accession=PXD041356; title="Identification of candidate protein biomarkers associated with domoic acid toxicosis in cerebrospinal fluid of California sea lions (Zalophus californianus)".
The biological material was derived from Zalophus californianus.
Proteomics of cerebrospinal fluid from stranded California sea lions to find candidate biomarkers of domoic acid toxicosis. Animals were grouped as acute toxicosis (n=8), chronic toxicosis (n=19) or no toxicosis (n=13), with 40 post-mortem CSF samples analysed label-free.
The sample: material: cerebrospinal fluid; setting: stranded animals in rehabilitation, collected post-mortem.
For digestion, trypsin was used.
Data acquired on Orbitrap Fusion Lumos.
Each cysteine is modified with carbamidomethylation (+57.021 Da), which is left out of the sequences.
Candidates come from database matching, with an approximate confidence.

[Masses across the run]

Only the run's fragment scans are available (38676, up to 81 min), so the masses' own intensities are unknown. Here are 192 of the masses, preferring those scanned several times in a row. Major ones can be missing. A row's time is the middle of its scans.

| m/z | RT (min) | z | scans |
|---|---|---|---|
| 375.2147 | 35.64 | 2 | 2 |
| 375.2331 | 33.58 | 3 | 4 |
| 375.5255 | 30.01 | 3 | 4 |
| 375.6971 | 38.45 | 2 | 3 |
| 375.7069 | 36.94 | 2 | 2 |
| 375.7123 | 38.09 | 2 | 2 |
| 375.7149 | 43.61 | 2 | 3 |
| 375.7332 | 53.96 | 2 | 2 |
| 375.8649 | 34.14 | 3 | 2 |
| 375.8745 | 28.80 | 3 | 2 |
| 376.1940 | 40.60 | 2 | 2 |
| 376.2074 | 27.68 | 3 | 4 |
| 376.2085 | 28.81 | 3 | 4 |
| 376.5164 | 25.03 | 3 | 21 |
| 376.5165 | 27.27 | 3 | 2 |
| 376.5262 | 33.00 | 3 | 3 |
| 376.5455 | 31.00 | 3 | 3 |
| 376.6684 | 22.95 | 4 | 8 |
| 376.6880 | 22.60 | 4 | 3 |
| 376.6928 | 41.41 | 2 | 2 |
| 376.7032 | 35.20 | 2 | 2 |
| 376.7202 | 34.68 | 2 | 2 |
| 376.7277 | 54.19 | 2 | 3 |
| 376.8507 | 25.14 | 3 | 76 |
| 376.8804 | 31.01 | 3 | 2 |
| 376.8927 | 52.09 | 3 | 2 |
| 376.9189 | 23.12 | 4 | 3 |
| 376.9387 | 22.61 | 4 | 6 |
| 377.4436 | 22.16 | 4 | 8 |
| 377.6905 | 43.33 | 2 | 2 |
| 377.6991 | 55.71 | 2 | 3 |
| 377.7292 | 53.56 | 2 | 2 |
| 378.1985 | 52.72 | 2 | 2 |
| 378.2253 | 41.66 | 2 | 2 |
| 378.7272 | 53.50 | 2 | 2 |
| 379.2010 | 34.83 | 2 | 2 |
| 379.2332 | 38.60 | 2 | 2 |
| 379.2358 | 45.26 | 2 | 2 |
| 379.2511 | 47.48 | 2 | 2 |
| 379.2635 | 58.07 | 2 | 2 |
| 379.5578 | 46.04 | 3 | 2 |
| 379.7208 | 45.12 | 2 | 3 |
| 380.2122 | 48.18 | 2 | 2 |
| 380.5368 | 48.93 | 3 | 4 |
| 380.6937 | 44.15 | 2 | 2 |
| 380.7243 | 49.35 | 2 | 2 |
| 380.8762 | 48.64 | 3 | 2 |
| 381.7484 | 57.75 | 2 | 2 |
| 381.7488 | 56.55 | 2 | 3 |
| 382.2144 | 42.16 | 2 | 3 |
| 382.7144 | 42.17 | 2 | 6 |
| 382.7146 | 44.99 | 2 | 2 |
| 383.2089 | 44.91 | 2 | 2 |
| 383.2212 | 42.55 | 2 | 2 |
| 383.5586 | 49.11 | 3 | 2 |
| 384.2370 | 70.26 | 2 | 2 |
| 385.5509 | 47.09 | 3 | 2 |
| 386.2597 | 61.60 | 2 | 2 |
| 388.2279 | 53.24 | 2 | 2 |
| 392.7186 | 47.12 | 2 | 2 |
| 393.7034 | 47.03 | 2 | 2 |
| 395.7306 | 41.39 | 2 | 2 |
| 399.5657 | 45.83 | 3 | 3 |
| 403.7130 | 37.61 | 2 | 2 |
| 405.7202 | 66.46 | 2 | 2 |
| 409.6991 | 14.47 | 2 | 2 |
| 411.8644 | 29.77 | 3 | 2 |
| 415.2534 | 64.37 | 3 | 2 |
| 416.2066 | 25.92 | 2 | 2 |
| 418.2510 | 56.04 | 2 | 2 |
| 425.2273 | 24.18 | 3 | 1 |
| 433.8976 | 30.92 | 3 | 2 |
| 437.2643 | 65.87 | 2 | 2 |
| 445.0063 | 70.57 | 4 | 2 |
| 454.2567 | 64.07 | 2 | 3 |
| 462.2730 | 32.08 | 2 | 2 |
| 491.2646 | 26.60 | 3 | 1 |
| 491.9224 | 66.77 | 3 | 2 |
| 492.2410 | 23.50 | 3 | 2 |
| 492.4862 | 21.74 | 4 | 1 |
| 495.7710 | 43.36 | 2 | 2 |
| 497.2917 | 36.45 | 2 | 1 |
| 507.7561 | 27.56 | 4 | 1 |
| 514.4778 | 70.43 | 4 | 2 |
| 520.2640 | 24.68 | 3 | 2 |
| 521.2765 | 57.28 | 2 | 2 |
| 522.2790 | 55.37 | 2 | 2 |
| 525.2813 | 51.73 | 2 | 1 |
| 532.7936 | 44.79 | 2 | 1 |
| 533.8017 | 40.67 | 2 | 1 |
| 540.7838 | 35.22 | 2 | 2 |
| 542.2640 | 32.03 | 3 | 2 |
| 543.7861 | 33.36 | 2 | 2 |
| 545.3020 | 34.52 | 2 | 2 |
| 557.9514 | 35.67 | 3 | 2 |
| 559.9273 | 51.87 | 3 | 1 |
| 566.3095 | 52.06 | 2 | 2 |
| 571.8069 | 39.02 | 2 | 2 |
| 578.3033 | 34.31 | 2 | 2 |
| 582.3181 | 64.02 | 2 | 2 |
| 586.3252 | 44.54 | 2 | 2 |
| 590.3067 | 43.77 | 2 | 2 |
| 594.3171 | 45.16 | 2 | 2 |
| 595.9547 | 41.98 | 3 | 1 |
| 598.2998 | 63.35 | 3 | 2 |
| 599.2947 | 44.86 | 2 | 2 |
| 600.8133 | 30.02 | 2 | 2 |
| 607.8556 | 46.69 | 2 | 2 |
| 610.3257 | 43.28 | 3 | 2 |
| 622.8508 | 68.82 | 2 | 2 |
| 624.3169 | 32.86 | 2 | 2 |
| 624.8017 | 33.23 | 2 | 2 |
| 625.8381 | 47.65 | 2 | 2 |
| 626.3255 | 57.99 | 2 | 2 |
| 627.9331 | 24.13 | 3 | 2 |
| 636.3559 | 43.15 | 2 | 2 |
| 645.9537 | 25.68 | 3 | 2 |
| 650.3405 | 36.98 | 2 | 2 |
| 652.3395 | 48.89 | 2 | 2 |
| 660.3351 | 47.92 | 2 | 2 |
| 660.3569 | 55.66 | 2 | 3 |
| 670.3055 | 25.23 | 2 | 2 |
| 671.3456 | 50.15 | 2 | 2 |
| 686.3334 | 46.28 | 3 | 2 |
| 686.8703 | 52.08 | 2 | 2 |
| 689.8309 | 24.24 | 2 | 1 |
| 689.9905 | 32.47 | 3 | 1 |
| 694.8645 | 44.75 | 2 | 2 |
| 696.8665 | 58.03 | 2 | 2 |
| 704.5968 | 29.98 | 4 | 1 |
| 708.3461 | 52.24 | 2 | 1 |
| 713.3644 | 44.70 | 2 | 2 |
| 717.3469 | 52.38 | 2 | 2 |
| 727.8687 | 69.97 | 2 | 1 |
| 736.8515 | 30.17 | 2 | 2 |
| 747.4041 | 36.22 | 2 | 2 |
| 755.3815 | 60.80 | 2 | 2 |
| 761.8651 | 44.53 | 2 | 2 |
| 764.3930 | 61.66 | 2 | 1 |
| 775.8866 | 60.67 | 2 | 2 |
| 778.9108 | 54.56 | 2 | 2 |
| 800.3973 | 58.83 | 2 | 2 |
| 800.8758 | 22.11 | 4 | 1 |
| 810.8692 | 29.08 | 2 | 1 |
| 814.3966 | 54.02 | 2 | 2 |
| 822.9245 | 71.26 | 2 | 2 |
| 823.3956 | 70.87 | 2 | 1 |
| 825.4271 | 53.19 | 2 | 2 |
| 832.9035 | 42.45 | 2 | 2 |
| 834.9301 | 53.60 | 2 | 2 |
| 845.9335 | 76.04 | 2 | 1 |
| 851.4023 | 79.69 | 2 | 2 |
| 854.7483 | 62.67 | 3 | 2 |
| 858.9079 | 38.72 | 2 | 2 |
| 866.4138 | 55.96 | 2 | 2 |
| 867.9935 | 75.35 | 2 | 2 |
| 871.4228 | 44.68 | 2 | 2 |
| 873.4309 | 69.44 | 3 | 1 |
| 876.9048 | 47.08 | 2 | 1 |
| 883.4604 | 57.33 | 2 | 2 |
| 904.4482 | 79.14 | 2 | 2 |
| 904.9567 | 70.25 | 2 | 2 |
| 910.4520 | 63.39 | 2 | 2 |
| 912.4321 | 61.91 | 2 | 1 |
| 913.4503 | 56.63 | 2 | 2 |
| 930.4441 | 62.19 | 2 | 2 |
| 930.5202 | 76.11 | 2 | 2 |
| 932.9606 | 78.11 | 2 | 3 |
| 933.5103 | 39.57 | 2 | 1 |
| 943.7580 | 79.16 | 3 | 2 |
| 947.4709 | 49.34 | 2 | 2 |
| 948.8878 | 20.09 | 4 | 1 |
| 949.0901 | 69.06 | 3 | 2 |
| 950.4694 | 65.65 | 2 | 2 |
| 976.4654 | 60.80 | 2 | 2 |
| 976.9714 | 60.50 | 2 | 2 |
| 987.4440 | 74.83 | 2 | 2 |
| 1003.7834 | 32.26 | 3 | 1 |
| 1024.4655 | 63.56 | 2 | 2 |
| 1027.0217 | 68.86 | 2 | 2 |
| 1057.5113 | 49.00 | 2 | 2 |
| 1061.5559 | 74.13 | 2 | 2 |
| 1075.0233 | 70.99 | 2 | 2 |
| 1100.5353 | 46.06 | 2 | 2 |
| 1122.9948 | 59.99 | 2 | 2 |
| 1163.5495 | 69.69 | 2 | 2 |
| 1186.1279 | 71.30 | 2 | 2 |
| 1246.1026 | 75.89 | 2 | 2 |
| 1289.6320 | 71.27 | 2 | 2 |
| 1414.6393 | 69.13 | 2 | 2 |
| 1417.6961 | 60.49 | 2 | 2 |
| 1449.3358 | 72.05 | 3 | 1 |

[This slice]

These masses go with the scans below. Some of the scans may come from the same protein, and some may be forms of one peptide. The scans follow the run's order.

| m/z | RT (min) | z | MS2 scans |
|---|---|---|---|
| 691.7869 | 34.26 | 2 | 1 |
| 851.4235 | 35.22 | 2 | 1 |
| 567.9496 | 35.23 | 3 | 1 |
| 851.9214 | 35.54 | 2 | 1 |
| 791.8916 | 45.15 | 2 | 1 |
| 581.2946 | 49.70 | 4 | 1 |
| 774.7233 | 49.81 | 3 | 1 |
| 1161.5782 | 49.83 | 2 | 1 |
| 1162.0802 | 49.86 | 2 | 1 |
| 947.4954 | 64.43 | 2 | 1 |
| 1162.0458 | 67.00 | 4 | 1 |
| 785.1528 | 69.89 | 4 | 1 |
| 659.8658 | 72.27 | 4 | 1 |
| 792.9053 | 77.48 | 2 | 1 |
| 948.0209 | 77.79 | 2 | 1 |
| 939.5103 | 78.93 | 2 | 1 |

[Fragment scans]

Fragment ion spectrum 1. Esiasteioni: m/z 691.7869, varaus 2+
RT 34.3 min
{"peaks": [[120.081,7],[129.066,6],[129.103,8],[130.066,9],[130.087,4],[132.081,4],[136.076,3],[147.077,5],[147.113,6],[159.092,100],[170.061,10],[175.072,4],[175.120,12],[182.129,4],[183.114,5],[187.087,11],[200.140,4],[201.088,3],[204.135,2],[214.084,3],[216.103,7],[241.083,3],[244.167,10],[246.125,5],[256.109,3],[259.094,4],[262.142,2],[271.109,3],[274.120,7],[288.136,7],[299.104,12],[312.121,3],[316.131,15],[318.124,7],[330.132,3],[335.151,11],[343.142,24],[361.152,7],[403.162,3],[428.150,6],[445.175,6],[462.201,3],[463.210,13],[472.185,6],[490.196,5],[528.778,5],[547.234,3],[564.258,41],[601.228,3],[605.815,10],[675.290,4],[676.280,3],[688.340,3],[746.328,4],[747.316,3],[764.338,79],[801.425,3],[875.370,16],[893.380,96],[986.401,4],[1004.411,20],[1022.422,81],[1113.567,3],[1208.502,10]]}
Assignment: SSWEEAETQCR
Chance of being right: 99%
Source protein: Brevican core protein (BCAN, A0A6J2ESL4)
Peak identities: 147.077 -> a2 | 159.092 -> imm W | 175.072 -> b2 | 175.120 -> y1 | 201.088 -> int(EA) | 241.083 -> int(EE-H2O) | 246.125 -> int(SW-CO) | 256.109 -> int(SW-H2O) | 259.094 -> int(EE) | 274.120 -> int(SW) | 288.136 -> int(WE-CO) | 312.121 -> int(EEA-H2O) | 316.131 -> int(WE) | 318.124 -> y2-NH3 | 330.132 -> int(EEA) | 335.151 -> y2 | 343.142 -> b3-H2O | 361.152 -> b3 | 403.162 -> int(SWE) | 445.175 -> int(WEE) | 462.201 -> a4 | 463.210 -> y3 | 472.185 -> b4-H2O | 490.196 -> b4 | 547.234 -> y4-NH3 | 564.258 -> y4 | 601.228 -> b5-H2O | 675.290 -> y5-H2O | 676.280 -> y5-NH3 | 746.328 -> y6-H2O | 747.316 -> y6-NH3 | 764.338 -> y6 | 875.370 -> y7-H2O | 893.380 -> y7 | 1004.411 -> y8-H2O | 1022.422 -> y8 | 1208.502 -> y9

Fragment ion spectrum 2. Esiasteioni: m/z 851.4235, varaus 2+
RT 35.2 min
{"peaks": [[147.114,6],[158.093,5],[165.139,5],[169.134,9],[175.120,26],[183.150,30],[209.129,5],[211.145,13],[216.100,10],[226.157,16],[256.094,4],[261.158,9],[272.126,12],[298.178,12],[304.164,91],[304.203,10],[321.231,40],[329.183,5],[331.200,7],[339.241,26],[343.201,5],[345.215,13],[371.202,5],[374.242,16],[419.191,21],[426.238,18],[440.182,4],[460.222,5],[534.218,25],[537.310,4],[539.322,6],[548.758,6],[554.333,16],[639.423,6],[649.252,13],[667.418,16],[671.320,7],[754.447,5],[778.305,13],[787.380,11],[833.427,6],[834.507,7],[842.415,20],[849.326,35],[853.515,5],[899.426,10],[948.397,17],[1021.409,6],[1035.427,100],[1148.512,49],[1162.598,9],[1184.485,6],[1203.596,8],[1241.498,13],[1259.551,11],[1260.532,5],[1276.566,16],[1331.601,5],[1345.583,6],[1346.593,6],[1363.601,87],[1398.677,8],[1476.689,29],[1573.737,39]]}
Assignment: KPISQISVAEDDDER
Chance of being right: 99%
Source protein: Histidine triad nucleotide-binding protein 1 (HINT1, A0A6J2DY98)
Peak identities: 158.093 -> y1-NH3 | 175.120 -> y1 | 183.150 -> int(PI-CO) | 209.129 -> b2-NH3 | 211.145 -> int(PI) | 216.100 -> int(SQ) | 226.157 -> b2 | 298.178 -> int(PIS) | 304.164 -> y2 | 321.231 -> b3-H2O | 329.183 -> int(ISQ) | 339.241 -> b3 | 419.191 -> y3 | 426.238 -> int(PISQ) | 534.218 -> y4 | 537.310 -> b5-NH3 | 539.322 -> int(PISQI) | 554.333 -> b5 | 639.423 -> a6 | 649.252 -> y5 | 667.418 -> b6 | 754.447 -> b7 | 787.380 -> y14²⁺ | 842.415 -> precursor-H2O²⁺ | 849.326 -> y7 | 853.515 -> b8 | 948.397 -> y8 | 1035.427 -> y9 | 1148.512 -> y10 | 1259.551 -> y11-NH3 | 1276.566 -> y11 | 1345.583 -> y12-H2O | 1346.593 -> y12-H2O M+1 | 1363.601 -> y12 | 1398.677 -> b13 | 1476.689 -> y13 | 1573.737 -> y14

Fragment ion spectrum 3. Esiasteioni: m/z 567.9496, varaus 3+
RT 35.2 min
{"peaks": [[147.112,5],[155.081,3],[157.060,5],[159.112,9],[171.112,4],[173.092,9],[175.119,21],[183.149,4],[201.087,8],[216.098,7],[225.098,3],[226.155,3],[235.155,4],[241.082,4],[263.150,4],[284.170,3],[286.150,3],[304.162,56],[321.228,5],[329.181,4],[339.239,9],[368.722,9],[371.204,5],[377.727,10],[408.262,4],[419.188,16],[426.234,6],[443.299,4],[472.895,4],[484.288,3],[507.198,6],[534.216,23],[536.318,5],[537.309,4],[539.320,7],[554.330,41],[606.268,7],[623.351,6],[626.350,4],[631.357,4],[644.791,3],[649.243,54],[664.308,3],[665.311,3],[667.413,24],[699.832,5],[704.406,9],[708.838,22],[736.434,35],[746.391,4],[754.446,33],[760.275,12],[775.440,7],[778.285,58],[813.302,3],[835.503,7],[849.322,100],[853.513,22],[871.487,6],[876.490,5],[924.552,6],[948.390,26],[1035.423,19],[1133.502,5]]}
Same neutral mass as scan 2, in a different charge state and at about the same time. Recurring here: that scan's y1, y2, y3, y4, y5, y7, y8 and y9.
Assignment: KPISQISVAEDDDER
Chance of being right: 99%
Source protein: Histidine triad nucleotide-binding protein 1 (HINT1, A0A6J2DY98)
Peak identities: 171.112 -> int(VA) | 173.092 -> int(AE-CO) | 175.119 -> y1 | 201.087 -> int(AE) | 216.098 -> int(SQ) | 226.155 -> b2 | 286.150 -> y2-H2O | 304.162 -> y2 | 321.228 -> b3-H2O | 329.181 -> int(ISQ) | 339.239 -> b3 | 368.722 -> b7-H2O²⁺ | 377.727 -> b7²⁺ | 408.262 -> b4-H2O | 419.188 -> y3 | 426.234 -> int(PISQ) | 534.216 -> y4 | 536.318 -> b5-H2O | 539.320 -> int(PISQI) | 554.330 -> b5 | 626.350 -> int(PISQIS) | 649.243 -> y5 | 667.413 -> b6 | 736.434 -> b7-H2O | 754.446 -> b7 | 760.275 -> y6-H2O | 778.285 -> y6 | 835.503 -> b8-H2O | 849.322 -> y7 | 853.513 -> b8 | 924.552 -> b9 | 948.390 -> y8 | 1035.423 -> y9

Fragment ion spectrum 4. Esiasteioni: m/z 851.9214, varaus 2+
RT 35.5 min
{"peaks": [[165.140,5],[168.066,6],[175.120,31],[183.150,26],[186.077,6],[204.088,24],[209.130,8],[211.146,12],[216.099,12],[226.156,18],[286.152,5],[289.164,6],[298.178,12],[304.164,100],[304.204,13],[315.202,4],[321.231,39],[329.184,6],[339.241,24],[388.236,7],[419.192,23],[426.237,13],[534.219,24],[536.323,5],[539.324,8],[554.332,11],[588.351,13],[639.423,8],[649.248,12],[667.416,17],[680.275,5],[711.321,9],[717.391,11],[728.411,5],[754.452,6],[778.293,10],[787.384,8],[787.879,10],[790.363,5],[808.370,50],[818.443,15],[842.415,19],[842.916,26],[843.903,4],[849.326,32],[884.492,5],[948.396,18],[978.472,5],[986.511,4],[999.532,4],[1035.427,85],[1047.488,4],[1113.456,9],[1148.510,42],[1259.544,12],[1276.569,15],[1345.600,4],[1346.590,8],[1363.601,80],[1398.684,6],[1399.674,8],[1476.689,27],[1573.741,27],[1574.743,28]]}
Assignment: KPISQISVAEDDDER selected as M+1
Chance of being right: 99%
Source protein: Histidine triad nucleotide-binding protein 1 (HINT1, A0A6J2DY98)
Peak identities: 175.120 -> y1 | 183.150 -> int(PI-CO) | 209.130 -> b2-NH3 | 211.146 -> int(PI) | 216.099 -> int(SQ) | 226.156 -> b2 | 286.152 -> y2-H2O | 298.178 -> int(PIS) | 304.164 -> y2 | 321.231 -> b3-H2O | 329.184 -> int(ISQ) | 339.241 -> b3 | 419.192 -> y3 | 426.237 -> int(PISQ) | 534.219 -> y4 | 536.323 -> b5-H2O | 539.324 -> int(PISQI) | 554.332 -> b5 | 639.423 -> a6 | 649.248 -> y5 | 667.416 -> b6 | 754.452 -> b7 | 778.293 -> y6 | 842.415 -> precursor-H2O²⁺ | 842.916 -> precursor-NH3²⁺ | 849.326 -> y7 | 948.396 -> y8 | 1035.427 -> y9 | 1148.510 -> y10 | 1259.544 -> y11-NH3 | 1276.569 -> y11 | 1345.600 -> y12-H2O | 1346.590 -> y12-NH3 | 1363.601 -> y12 | 1398.684 -> b13 | 1476.689 -> y13 | 1573.741 -> y14 | 1574.743 -> y14 M+1

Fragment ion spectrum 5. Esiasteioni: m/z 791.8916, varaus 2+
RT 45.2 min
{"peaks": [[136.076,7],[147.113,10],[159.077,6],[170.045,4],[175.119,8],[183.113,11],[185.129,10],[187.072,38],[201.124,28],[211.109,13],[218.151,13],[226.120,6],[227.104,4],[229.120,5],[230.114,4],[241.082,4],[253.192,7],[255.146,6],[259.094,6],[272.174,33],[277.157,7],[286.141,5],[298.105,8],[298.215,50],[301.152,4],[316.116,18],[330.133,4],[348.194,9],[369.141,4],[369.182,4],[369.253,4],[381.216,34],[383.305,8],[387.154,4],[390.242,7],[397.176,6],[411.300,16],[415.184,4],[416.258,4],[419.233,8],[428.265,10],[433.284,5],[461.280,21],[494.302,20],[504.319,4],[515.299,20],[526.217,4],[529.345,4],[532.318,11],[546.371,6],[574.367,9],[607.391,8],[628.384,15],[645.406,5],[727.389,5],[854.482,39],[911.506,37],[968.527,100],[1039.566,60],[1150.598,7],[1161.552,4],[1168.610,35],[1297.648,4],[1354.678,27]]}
Assignment: EVGEEAGGPELSGVPR
Chance of being right: 99%
Source protein: Brevican core protein (BCAN, A0A6J2ESL4)
Peak identities: 159.077 -> int(GE-CO) | 175.119 -> y1 | 187.072 -> int(GE) | 201.124 -> a2 | 211.109 -> b2-H2O | 227.104 -> int(PE) | 229.120 -> b2 | 241.082 -> int(EE-H2O) | 255.146 -> y2-NH3 | 259.094 -> int(EE) | 272.174 -> y2 | 286.141 -> b3 | 298.105 -> int(GEE-H2O) | 316.116 -> int(GEE) | 330.133 -> int(EEA) | 387.154 -> int(GEEA) | 397.176 -> b4-H2O | 415.184 -> b4 | 419.233 -> y8-NH3²⁺ | 428.265 -> y4 | 515.299 -> y5 | 526.217 -> b5-H2O | 628.384 -> y6 | 854.482 -> y8 | 911.506 -> y9 | 968.527 -> y10 | 1039.566 -> y11 | 1150.598 -> y12-H2O | 1168.610 -> y12 | 1297.648 -> y13 | 1354.678 -> y14

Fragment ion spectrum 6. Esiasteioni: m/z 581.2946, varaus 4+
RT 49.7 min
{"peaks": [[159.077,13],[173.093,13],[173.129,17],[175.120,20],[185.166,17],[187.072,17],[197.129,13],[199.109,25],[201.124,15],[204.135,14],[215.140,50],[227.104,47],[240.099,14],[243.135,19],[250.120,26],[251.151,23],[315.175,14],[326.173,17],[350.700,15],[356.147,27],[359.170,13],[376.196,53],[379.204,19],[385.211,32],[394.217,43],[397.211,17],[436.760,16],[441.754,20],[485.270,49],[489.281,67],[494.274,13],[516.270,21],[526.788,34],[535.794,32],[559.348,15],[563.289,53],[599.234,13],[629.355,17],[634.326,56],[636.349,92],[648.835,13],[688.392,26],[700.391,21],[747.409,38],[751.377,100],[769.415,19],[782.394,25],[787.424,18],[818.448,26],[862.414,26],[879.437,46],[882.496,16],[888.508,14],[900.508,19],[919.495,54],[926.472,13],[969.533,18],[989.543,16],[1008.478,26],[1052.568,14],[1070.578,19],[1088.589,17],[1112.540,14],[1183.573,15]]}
Assignment: IHGAHLASISTPEEQDFINSR
Chance of being right: 99%
Source protein: Brevican core protein (BCAN, A0A6J2ESL4)
Peak identities: 159.077 -> int(AS) | 173.129 -> int(SI-CO) | 175.120 -> y1 | 199.109 -> int(TP) | 201.124 -> int(SI) | 227.104 -> int(PE) | 251.151 -> b2 | 350.700 -> b7²⁺ | 356.147 -> int(PEE) | 359.170 -> y3-NH3 | 376.196 -> y3 | 385.211 -> b8-H2O²⁺ | 394.217 -> b8²⁺ | 441.754 -> b9-H2O²⁺ | 485.270 -> b10-H2O²⁺ | 489.281 -> y4 | 494.274 -> b10²⁺ | 516.270 -> b5 | 535.794 -> b11-H2O²⁺ | 599.234 -> int(PEEQD) | 629.355 -> b6 | 636.349 -> y5 | 648.835 -> b13-H2O²⁺ | 700.391 -> b7 | 751.377 -> y6 | 769.415 -> b8-H2O | 787.424 -> b8 | 862.414 -> y7-NH3 | 879.437 -> y7 | 882.496 -> b9-H2O | 900.508 -> b9 | 969.533 -> b10-H2O | 1008.478 -> y8 | 1070.578 -> b11-H2O | 1088.589 -> b11
Apparently also in the isolation window: EITALAPSTMK [z=2] - 243.135 -> b2 | 379.204 -> y3 | 563.289 -> y5 | 634.326 -> y6 | 747.409 -> y7 | 818.448 -> y8 | 919.495 -> y9

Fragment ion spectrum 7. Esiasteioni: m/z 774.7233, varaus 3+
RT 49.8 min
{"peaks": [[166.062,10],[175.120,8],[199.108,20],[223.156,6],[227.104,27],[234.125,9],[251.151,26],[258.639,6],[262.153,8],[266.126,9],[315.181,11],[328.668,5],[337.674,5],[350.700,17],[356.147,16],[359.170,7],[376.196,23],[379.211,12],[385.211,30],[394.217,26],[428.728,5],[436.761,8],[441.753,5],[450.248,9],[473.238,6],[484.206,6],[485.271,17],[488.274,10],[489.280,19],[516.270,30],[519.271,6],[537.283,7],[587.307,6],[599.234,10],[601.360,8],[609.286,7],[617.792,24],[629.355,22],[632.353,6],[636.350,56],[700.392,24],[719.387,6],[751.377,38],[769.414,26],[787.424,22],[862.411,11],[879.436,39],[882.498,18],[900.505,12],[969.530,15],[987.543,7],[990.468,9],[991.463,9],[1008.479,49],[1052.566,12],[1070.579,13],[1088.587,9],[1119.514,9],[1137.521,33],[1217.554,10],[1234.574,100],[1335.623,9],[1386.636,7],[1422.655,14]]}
The same neutral mass as scan 6, in a different charge state and at about the same time. Shared peaks include scan 6's b11, y1, y3, y4, y5, y6, y7 and y8.
Assignment: IHGAHLASISTPEEQDFINSR
Chance of being right: 99%
Source protein: Brevican core protein (BCAN, A0A6J2ESL4)
Peak identities: 175.120 -> y1 | 199.108 -> int(TP) | 223.156 -> a2 | 227.104 -> int(PE) | 251.151 -> b2 | 258.639 -> b5²⁺ | 262.153 -> y2 | 266.126 -> int(HGA) | 315.181 -> b6²⁺ | 350.700 -> b7²⁺ | 356.147 -> int(PEE) | 359.170 -> y3-NH3 | 376.196 -> y3 | 379.211 -> b4 | 385.211 -> b8-H2O²⁺ | 394.217 -> b8²⁺ | 441.753 -> b9-H2O²⁺ | 484.206 -> int(PEEQ) | 485.271 -> b10-H2O²⁺ | 488.274 -> a5 | 489.280 -> y4 | 516.270 -> b5 | 599.234 -> int(PEEQD) | 601.360 -> a6 | 617.792 -> y10²⁺ | 629.355 -> b6 | 636.350 -> y5 | 700.392 -> b7 | 751.377 -> y6 | 769.414 -> b8-H2O | 787.424 -> b8 | 862.411 -> y7-NH3 | 879.436 -> y7 | 882.498 -> b9-H2O | 900.505 -> b9 | 969.530 -> b10-H2O | 987.543 -> b10 | 990.468 -> y8-H2O | 991.463 -> y8-H2O M+1 | 1008.479 -> y8 | 1070.579 -> b11-H2O | 1088.587 -> b11 | 1119.514 -> y9-H2O | 1137.521 -> y9 | 1217.554 -> y10-NH3 | 1234.574 -> y10 | 1335.623 -> y11 | 1422.655 -> y12

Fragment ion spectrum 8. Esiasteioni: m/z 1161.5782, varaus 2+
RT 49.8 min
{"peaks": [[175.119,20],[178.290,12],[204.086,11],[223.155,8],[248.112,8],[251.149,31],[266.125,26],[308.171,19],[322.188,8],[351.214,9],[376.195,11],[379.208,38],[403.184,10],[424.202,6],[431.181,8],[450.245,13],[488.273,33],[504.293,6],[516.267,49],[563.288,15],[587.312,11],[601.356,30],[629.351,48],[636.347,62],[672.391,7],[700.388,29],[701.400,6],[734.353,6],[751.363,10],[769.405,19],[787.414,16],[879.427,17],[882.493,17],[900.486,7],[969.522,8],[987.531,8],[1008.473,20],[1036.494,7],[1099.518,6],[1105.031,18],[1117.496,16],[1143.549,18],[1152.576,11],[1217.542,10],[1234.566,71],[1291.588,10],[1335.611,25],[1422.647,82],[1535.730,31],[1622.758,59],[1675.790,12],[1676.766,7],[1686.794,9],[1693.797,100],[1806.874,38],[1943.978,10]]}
The same neutral mass as scan 7, at another charge and at about the same time. Recurring here: that scan's y3, y5, y6, y7, y8, y10, y11 and y12.
Assignment: IHGAHLASISTPEEQDFINSR
Chance of being right: 99%
Source protein: Brevican core protein (BCAN, A0A6J2ESL4)
Peak identities: 175.119 -> y1 | 223.155 -> a2 | 251.149 -> b2 | 266.125 -> int(HGA) | 308.171 -> b3 | 322.188 -> int(AHL) | 351.214 -> a4 | 376.195 -> y3 | 379.208 -> b4 | 403.184 -> int(HGAH) | 488.273 -> a5 | 516.267 -> b5 | 601.356 -> a6 | 629.351 -> b6 | 636.347 -> y5 | 672.391 -> a7 | 700.388 -> b7 | 734.353 -> y6-NH3 | 751.363 -> y6 | 769.405 -> b8-H2O | 787.414 -> b8 | 879.427 -> y7 | 882.493 -> b9-H2O | 969.522 -> b10-H2O | 987.531 -> b10 | 1008.473 -> y8 | 1036.494 -> y19²⁺ | 1105.031 -> y20²⁺ | 1152.576 -> precursor-H2O²⁺ | 1217.542 -> y10-NH3 | 1234.566 -> y10 | 1335.611 -> y11 | 1422.647 -> y12 | 1535.730 -> y13 | 1622.758 -> y14 | 1675.790 -> y15-H2O | 1676.766 -> y15-NH3 | 1686.794 -> b16 | 1693.797 -> y15 | 1806.874 -> y16

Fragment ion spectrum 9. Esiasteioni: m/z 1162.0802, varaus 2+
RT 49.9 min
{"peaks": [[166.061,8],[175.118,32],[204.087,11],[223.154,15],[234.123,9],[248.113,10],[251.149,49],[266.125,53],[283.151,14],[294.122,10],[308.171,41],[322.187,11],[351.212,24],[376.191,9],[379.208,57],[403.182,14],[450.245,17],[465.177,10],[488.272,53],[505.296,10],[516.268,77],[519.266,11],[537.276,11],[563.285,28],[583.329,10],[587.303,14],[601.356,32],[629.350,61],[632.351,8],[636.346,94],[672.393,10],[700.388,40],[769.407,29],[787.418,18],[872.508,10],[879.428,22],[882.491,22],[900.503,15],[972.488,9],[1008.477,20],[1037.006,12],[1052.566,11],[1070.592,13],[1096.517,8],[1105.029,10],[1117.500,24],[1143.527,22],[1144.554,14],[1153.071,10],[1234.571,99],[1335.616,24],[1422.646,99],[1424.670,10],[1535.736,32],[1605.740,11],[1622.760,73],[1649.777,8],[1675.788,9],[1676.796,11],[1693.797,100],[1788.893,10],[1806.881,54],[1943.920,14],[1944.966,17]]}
Assignment: IHGAHLASISTPEEQDFINSR selected as M+1
Chance of being right: 99%
Source protein: Brevican core protein (BCAN, A0A6J2ESL4)
Peak identities: 175.118 -> y1 | 223.154 -> a2 | 251.149 -> b2 | 266.125 -> int(HGA) | 308.171 -> b3 | 322.187 -> int(AHL) | 351.212 -> a4 | 376.191 -> y3 | 379.208 -> b4 | 403.182 -> int(HGAH) | 488.272 -> a5 | 516.268 -> b5 | 601.356 -> a6 | 629.350 -> b6 | 636.346 -> y5 | 672.393 -> a7 | 700.388 -> b7 | 769.407 -> b8-H2O | 787.418 -> b8 | 872.508 -> a9 | 879.428 -> y7 | 882.491 -> b9-H2O | 900.503 -> b9 | 1008.477 -> y8 | 1096.517 -> y20-NH3²⁺ | 1105.029 -> y20²⁺ | 1153.071 -> precursor-NH3²⁺ | 1234.571 -> y10 | 1335.616 -> y11 | 1422.646 -> y12 | 1535.736 -> y13 | 1605.740 -> y14-NH3 | 1622.760 -> y14 | 1675.788 -> y15-H2O | 1676.796 -> y15-H2O M+1 | 1693.797 -> y15 | 1806.881 -> y16

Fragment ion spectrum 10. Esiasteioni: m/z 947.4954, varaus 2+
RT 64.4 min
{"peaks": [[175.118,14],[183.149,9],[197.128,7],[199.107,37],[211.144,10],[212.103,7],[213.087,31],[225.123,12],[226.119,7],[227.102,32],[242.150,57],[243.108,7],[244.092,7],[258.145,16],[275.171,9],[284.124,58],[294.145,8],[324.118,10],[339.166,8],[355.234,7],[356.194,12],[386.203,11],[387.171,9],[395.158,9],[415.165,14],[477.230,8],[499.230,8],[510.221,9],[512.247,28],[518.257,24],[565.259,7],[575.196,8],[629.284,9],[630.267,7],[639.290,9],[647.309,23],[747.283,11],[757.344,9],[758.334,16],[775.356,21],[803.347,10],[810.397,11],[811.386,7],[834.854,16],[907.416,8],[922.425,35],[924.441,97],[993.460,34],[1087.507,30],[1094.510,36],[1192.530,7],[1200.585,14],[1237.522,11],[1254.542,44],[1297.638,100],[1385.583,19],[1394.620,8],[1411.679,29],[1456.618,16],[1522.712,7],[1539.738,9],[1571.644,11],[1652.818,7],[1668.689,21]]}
Assignment: LQIQNPLYPVTDSSYR
Chance of being right: 99%
Source protein: G-protein coupled receptor 37-like 1 (GPR37L1, A0A6J2EBT0)
Peak identities: 175.118 -> y1 | 225.123 -> b2-NH3 | 242.150 -> b2 | 355.234 -> b3 | 356.194 -> int(IQN) | 512.247 -> y4 | 907.416 -> y8-NH3 | 924.441 -> y8 | 1087.507 -> y9 | 1200.585 -> y10 | 1297.638 -> y11 | 1411.679 -> y12 | 1522.712 -> y13-NH3 | 1539.738 -> y13 | 1652.818 -> y14

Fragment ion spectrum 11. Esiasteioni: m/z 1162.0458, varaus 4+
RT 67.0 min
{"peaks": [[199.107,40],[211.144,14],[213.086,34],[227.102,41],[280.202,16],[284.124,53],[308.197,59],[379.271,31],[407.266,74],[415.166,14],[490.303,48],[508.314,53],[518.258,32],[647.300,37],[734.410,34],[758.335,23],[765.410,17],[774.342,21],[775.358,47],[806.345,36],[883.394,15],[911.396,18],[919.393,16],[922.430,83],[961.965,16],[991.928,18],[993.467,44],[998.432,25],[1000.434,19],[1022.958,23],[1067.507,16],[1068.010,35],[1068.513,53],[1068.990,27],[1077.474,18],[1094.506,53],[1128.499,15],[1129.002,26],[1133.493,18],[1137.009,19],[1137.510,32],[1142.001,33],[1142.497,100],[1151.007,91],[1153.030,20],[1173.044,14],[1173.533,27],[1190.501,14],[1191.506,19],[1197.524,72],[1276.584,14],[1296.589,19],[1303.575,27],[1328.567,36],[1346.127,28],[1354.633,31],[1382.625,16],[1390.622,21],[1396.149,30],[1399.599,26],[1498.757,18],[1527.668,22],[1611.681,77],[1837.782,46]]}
Assignment: unknown

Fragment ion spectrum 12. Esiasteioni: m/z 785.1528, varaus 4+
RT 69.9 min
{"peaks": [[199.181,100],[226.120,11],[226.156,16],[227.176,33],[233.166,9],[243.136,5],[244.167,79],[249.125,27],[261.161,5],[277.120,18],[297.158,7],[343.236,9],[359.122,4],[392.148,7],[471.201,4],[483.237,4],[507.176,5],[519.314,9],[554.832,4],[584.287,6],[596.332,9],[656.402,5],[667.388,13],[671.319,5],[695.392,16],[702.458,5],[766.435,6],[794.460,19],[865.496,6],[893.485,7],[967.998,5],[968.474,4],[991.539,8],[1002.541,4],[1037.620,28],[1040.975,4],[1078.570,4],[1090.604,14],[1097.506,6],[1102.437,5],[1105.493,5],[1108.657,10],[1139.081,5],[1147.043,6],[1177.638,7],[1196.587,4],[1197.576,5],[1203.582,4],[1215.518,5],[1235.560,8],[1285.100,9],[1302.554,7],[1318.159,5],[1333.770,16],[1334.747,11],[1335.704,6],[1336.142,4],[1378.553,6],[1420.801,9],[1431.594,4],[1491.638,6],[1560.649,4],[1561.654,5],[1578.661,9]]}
Assignment: IIFEDDQCLAFHDISPQAPTHFLVVPK
Chance of being right: 90%
Source protein: Histidine triad nucleotide-binding protein 1 (HINT1, A0A6J2DY98)
Peak identities: 199.181 -> a2 | 226.120 -> int(PQ) | 226.156 -> y2-H2O | 227.176 -> b2 | 233.166 -> int(IF-CO) | 244.167 -> y2 | 249.125 -> int(FE-CO) | 261.161 -> int(IF) | 277.120 -> int(FE) | 297.158 -> int(PQA) | 343.236 -> y3 | 359.122 -> int(DDQ) | 392.148 -> int(FED) | 471.201 -> int(AFHD) | 483.237 -> int(PTHF) | 507.176 -> int(FEDD) | 519.314 -> y9²⁺ | 554.832 -> y10²⁺ | 667.388 -> y12²⁺ | 695.392 -> int(PTHFLV) | 702.458 -> y6 | 893.485 -> y16²⁺ | 1002.541 -> y18²⁺ | 1037.620 -> y9 | 1108.657 -> y10 | 1318.159 -> y23²⁺ | 1333.770 -> y12 | 1420.801 -> y13

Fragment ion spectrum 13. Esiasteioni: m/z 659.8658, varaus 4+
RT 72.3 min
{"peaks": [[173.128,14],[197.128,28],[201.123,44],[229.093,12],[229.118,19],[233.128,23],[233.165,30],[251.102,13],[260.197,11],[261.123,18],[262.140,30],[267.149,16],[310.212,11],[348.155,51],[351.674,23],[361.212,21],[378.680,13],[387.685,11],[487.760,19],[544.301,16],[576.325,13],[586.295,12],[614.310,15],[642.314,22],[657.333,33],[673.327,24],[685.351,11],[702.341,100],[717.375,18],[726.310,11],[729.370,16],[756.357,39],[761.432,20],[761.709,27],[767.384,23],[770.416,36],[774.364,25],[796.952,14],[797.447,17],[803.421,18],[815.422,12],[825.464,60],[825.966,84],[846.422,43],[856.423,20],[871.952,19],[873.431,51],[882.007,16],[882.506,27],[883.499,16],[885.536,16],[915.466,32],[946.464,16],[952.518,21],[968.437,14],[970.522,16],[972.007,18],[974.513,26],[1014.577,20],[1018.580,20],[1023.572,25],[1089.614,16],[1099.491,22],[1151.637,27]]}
Assignment: not identified
Several fragments fit a peptide of similar m/z: SKDDQVTVIGAGVTLHEALAAADLLK [z=4] - 260.197 -> y2 | 774.364 -> b7 | 873.431 -> b8 | 885.536 -> y9 | 1014.577 -> y10 | 1151.637 -> y11

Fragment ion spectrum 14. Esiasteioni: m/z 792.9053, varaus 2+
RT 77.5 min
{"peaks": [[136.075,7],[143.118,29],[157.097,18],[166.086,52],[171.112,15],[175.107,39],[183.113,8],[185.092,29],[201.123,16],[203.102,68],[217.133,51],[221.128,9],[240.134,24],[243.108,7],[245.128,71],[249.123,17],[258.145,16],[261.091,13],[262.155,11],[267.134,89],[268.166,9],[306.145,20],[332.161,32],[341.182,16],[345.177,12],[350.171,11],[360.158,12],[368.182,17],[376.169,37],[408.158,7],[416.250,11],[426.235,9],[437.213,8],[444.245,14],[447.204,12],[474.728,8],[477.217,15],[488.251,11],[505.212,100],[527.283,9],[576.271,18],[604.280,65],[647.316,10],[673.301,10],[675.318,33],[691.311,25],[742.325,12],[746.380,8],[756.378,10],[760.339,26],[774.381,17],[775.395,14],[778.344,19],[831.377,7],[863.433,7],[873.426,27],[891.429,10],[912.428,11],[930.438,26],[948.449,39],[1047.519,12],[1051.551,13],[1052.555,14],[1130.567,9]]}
Assignment: AVPFMEVSSLGVTTF
Chance of being right: 99%
Source protein: G-protein coupled receptor 37-like 1 (GPR37L1, A0A6J2EBT0)
Peak identities: 143.118 -> a2 | 166.086 -> y1 | 171.112 -> b2 | 240.134 -> int(SLG-H2O) | 249.123 -> y2-H2O | 258.145 -> int(SLG) | 267.134 -> y2 | 268.166 -> b3 | 345.177 -> int(SSLG) | 350.171 -> y3-H2O | 360.158 -> int(MEV) | 368.182 -> y3 | 376.169 -> int(PFM) | 408.158 -> int(FME) | 505.212 -> int(PFME) | 604.280 -> int(PFMEV) | 675.318 -> b6 | 691.311 -> int(PFMEVS) | 756.378 -> b7-H2O | 774.381 -> b7 | 930.438 -> b9-H2O | 948.449 -> b9

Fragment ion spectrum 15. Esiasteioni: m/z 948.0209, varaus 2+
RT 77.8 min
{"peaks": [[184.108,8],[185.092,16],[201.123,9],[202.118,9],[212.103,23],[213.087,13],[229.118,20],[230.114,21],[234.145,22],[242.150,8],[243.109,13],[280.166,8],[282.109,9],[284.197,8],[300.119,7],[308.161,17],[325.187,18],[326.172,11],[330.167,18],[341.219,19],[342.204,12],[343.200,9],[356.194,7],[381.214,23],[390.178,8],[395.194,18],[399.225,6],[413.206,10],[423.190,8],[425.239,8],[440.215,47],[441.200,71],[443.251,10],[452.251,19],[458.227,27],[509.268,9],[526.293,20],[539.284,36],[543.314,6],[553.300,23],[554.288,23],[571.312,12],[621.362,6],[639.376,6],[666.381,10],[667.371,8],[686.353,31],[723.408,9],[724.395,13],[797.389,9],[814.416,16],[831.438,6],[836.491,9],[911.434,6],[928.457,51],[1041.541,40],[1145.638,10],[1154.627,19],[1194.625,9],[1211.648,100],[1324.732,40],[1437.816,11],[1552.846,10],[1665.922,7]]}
Assignment: QTLDLLGLINQFSAFSK
Chance of being right: 99%
Source protein: G-protein coupled receptor 37-like 1 (GPR37L1, A0A6J2EBT0)
Peak identities: 201.123 -> int(LD-CO) | 202.118 -> a2 | 212.103 -> b2-H2O | 213.087 -> b2-NH3 | 229.118 -> int(LD) | 230.114 -> b2 | 234.145 -> y2 | 243.109 -> int(NQ) | 284.197 -> int(LLG) | 325.187 -> b3-H2O | 326.172 -> b3-NH3 | 330.167 -> int(TLD) | 341.219 -> int(LIN) | 342.204 -> int(LDL) | 343.200 -> b3 | 356.194 -> int(INQ) | 381.214 -> y3 | 390.178 -> int(NQF) | 399.225 -> int(DLLG) | 440.215 -> b4-H2O | 441.200 -> b4-NH3 | 443.251 -> int(TLDL) | 452.251 -> y4 | 458.227 -> b4 | 539.284 -> y5 | 543.314 -> a5 | 553.300 -> b5-H2O | 554.288 -> b5-NH3 | 571.312 -> b5 | 666.381 -> b6-H2O | 667.371 -> b6-NH3 | 686.353 -> y6 | 723.408 -> b7-H2O | 724.395 -> b7-NH3 | 797.389 -> y7-NH3 | 814.416 -> y7 | 836.491 -> b8-H2O | 911.434 -> y8-NH3 | 928.457 -> y8 | 1041.541 -> y9 | 1154.627 -> y10 | 1194.625 -> y11-NH3 | 1211.648 -> y11 | 1324.732 -> y12 | 1437.816 -> y13 | 1552.846 -> y14 | 1665.922 -> y15

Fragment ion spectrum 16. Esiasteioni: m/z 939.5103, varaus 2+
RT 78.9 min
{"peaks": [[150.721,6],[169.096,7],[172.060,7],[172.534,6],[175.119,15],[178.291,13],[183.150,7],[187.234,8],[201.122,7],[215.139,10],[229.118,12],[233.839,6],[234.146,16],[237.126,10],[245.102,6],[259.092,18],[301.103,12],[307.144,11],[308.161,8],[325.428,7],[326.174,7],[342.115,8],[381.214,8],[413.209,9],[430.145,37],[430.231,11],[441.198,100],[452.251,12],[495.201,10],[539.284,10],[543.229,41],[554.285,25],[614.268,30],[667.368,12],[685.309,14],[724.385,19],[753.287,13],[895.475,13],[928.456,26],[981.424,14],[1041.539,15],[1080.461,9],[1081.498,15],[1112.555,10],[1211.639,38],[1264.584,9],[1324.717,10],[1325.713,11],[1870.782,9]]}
Relative to scan 15, this peptide measures about 17.02 Da lighter. Shared peaks include scan 15's y2, y3, y4, y5, y8, y9, y11 and y12. Shifted by that mass: scan 15's b3 to 326.174, b4 to 441.198, b5 to 554.285.
Assignment: (-17.03)-QTLDLLGLINQFSAFSK
Chance of being right: 99%
Source protein: G-protein coupled receptor 37-like 1 (GPR37L1, A0A6J2EBT0)
Peak identities: 201.122 -> int(LD-CO) | 215.139 -> int(TL) | 229.118 -> int(LD) | 234.146 -> y2 | 308.161 -> b3-H2O | 326.174 -> b3 | 381.214 -> y3 | 441.198 -> b4 | 452.251 -> y4 | 539.284 -> y5 | 554.285 -> b5 | 667.368 -> b6 | 724.385 -> b7 | 928.456 -> y8 | 1041.539 -> y9 | 1211.639 -> y11 | 1324.717 -> y12 | 1325.713 -> y12 M+1

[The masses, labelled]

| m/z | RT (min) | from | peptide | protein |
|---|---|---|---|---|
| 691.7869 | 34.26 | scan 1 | SSWEEAETQCR | BCAN |
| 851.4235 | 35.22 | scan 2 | KPISQISVAEDDDER | HINT1 |
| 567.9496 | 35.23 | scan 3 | KPISQISVAEDDDER | HINT1 |
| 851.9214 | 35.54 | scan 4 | KPISQISVAEDDDER selected as M+1 | HINT1 |
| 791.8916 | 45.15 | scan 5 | EVGEEAGGPELSGVPR | BCAN |
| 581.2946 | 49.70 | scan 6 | IHGAHLASISTPEEQDFINSR | BCAN |
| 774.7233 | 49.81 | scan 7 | IHGAHLASISTPEEQDFINSR | BCAN |
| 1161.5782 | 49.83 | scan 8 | IHGAHLASISTPEEQDFINSR | BCAN |
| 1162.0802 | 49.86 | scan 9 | IHGAHLASISTPEEQDFINSR selected as M+1 | BCAN |
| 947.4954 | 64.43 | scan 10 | LQIQNPLYPVTDSSYR | GPR37L1 |
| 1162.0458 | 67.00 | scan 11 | unknown | - |
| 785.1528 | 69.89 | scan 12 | IIFEDDQCLAFHDISPQAPTHFLVVPK | HINT1 |
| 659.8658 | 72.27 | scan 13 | unknown | - |
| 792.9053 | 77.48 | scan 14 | AVPFMEVSSLGVTTF | GPR37L1 |
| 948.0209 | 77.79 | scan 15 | QTLDLLGLINQFSAFSK | GPR37L1 |
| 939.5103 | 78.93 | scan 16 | (-17.03)-QTLDLLGLINQFSAFSK | GPR37L1 |

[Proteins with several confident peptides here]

- Scans 1, 5, 6, 7, 8 and 9: 3 peptides of Brevican core protein (BCAN, A0A6J2ESL4). These scans cover residues 565-580 and 708-739 of its 912 residues.
- Scans 2, 3, 4 and 12: 2 peptides of Histidine triad nucleotide-binding protein 1 (HINT1, A0A6J2DY98). These scans cover residues 31-72 of its 126 residues.
- Scans 10, 14, 15 and 16: 3 peptides of G-protein coupled receptor 37-like 1 (GPR37L1, A0A6J2EBT0). These scans cover residues 114-129, 205-219 and 392-408 of its 477 residues.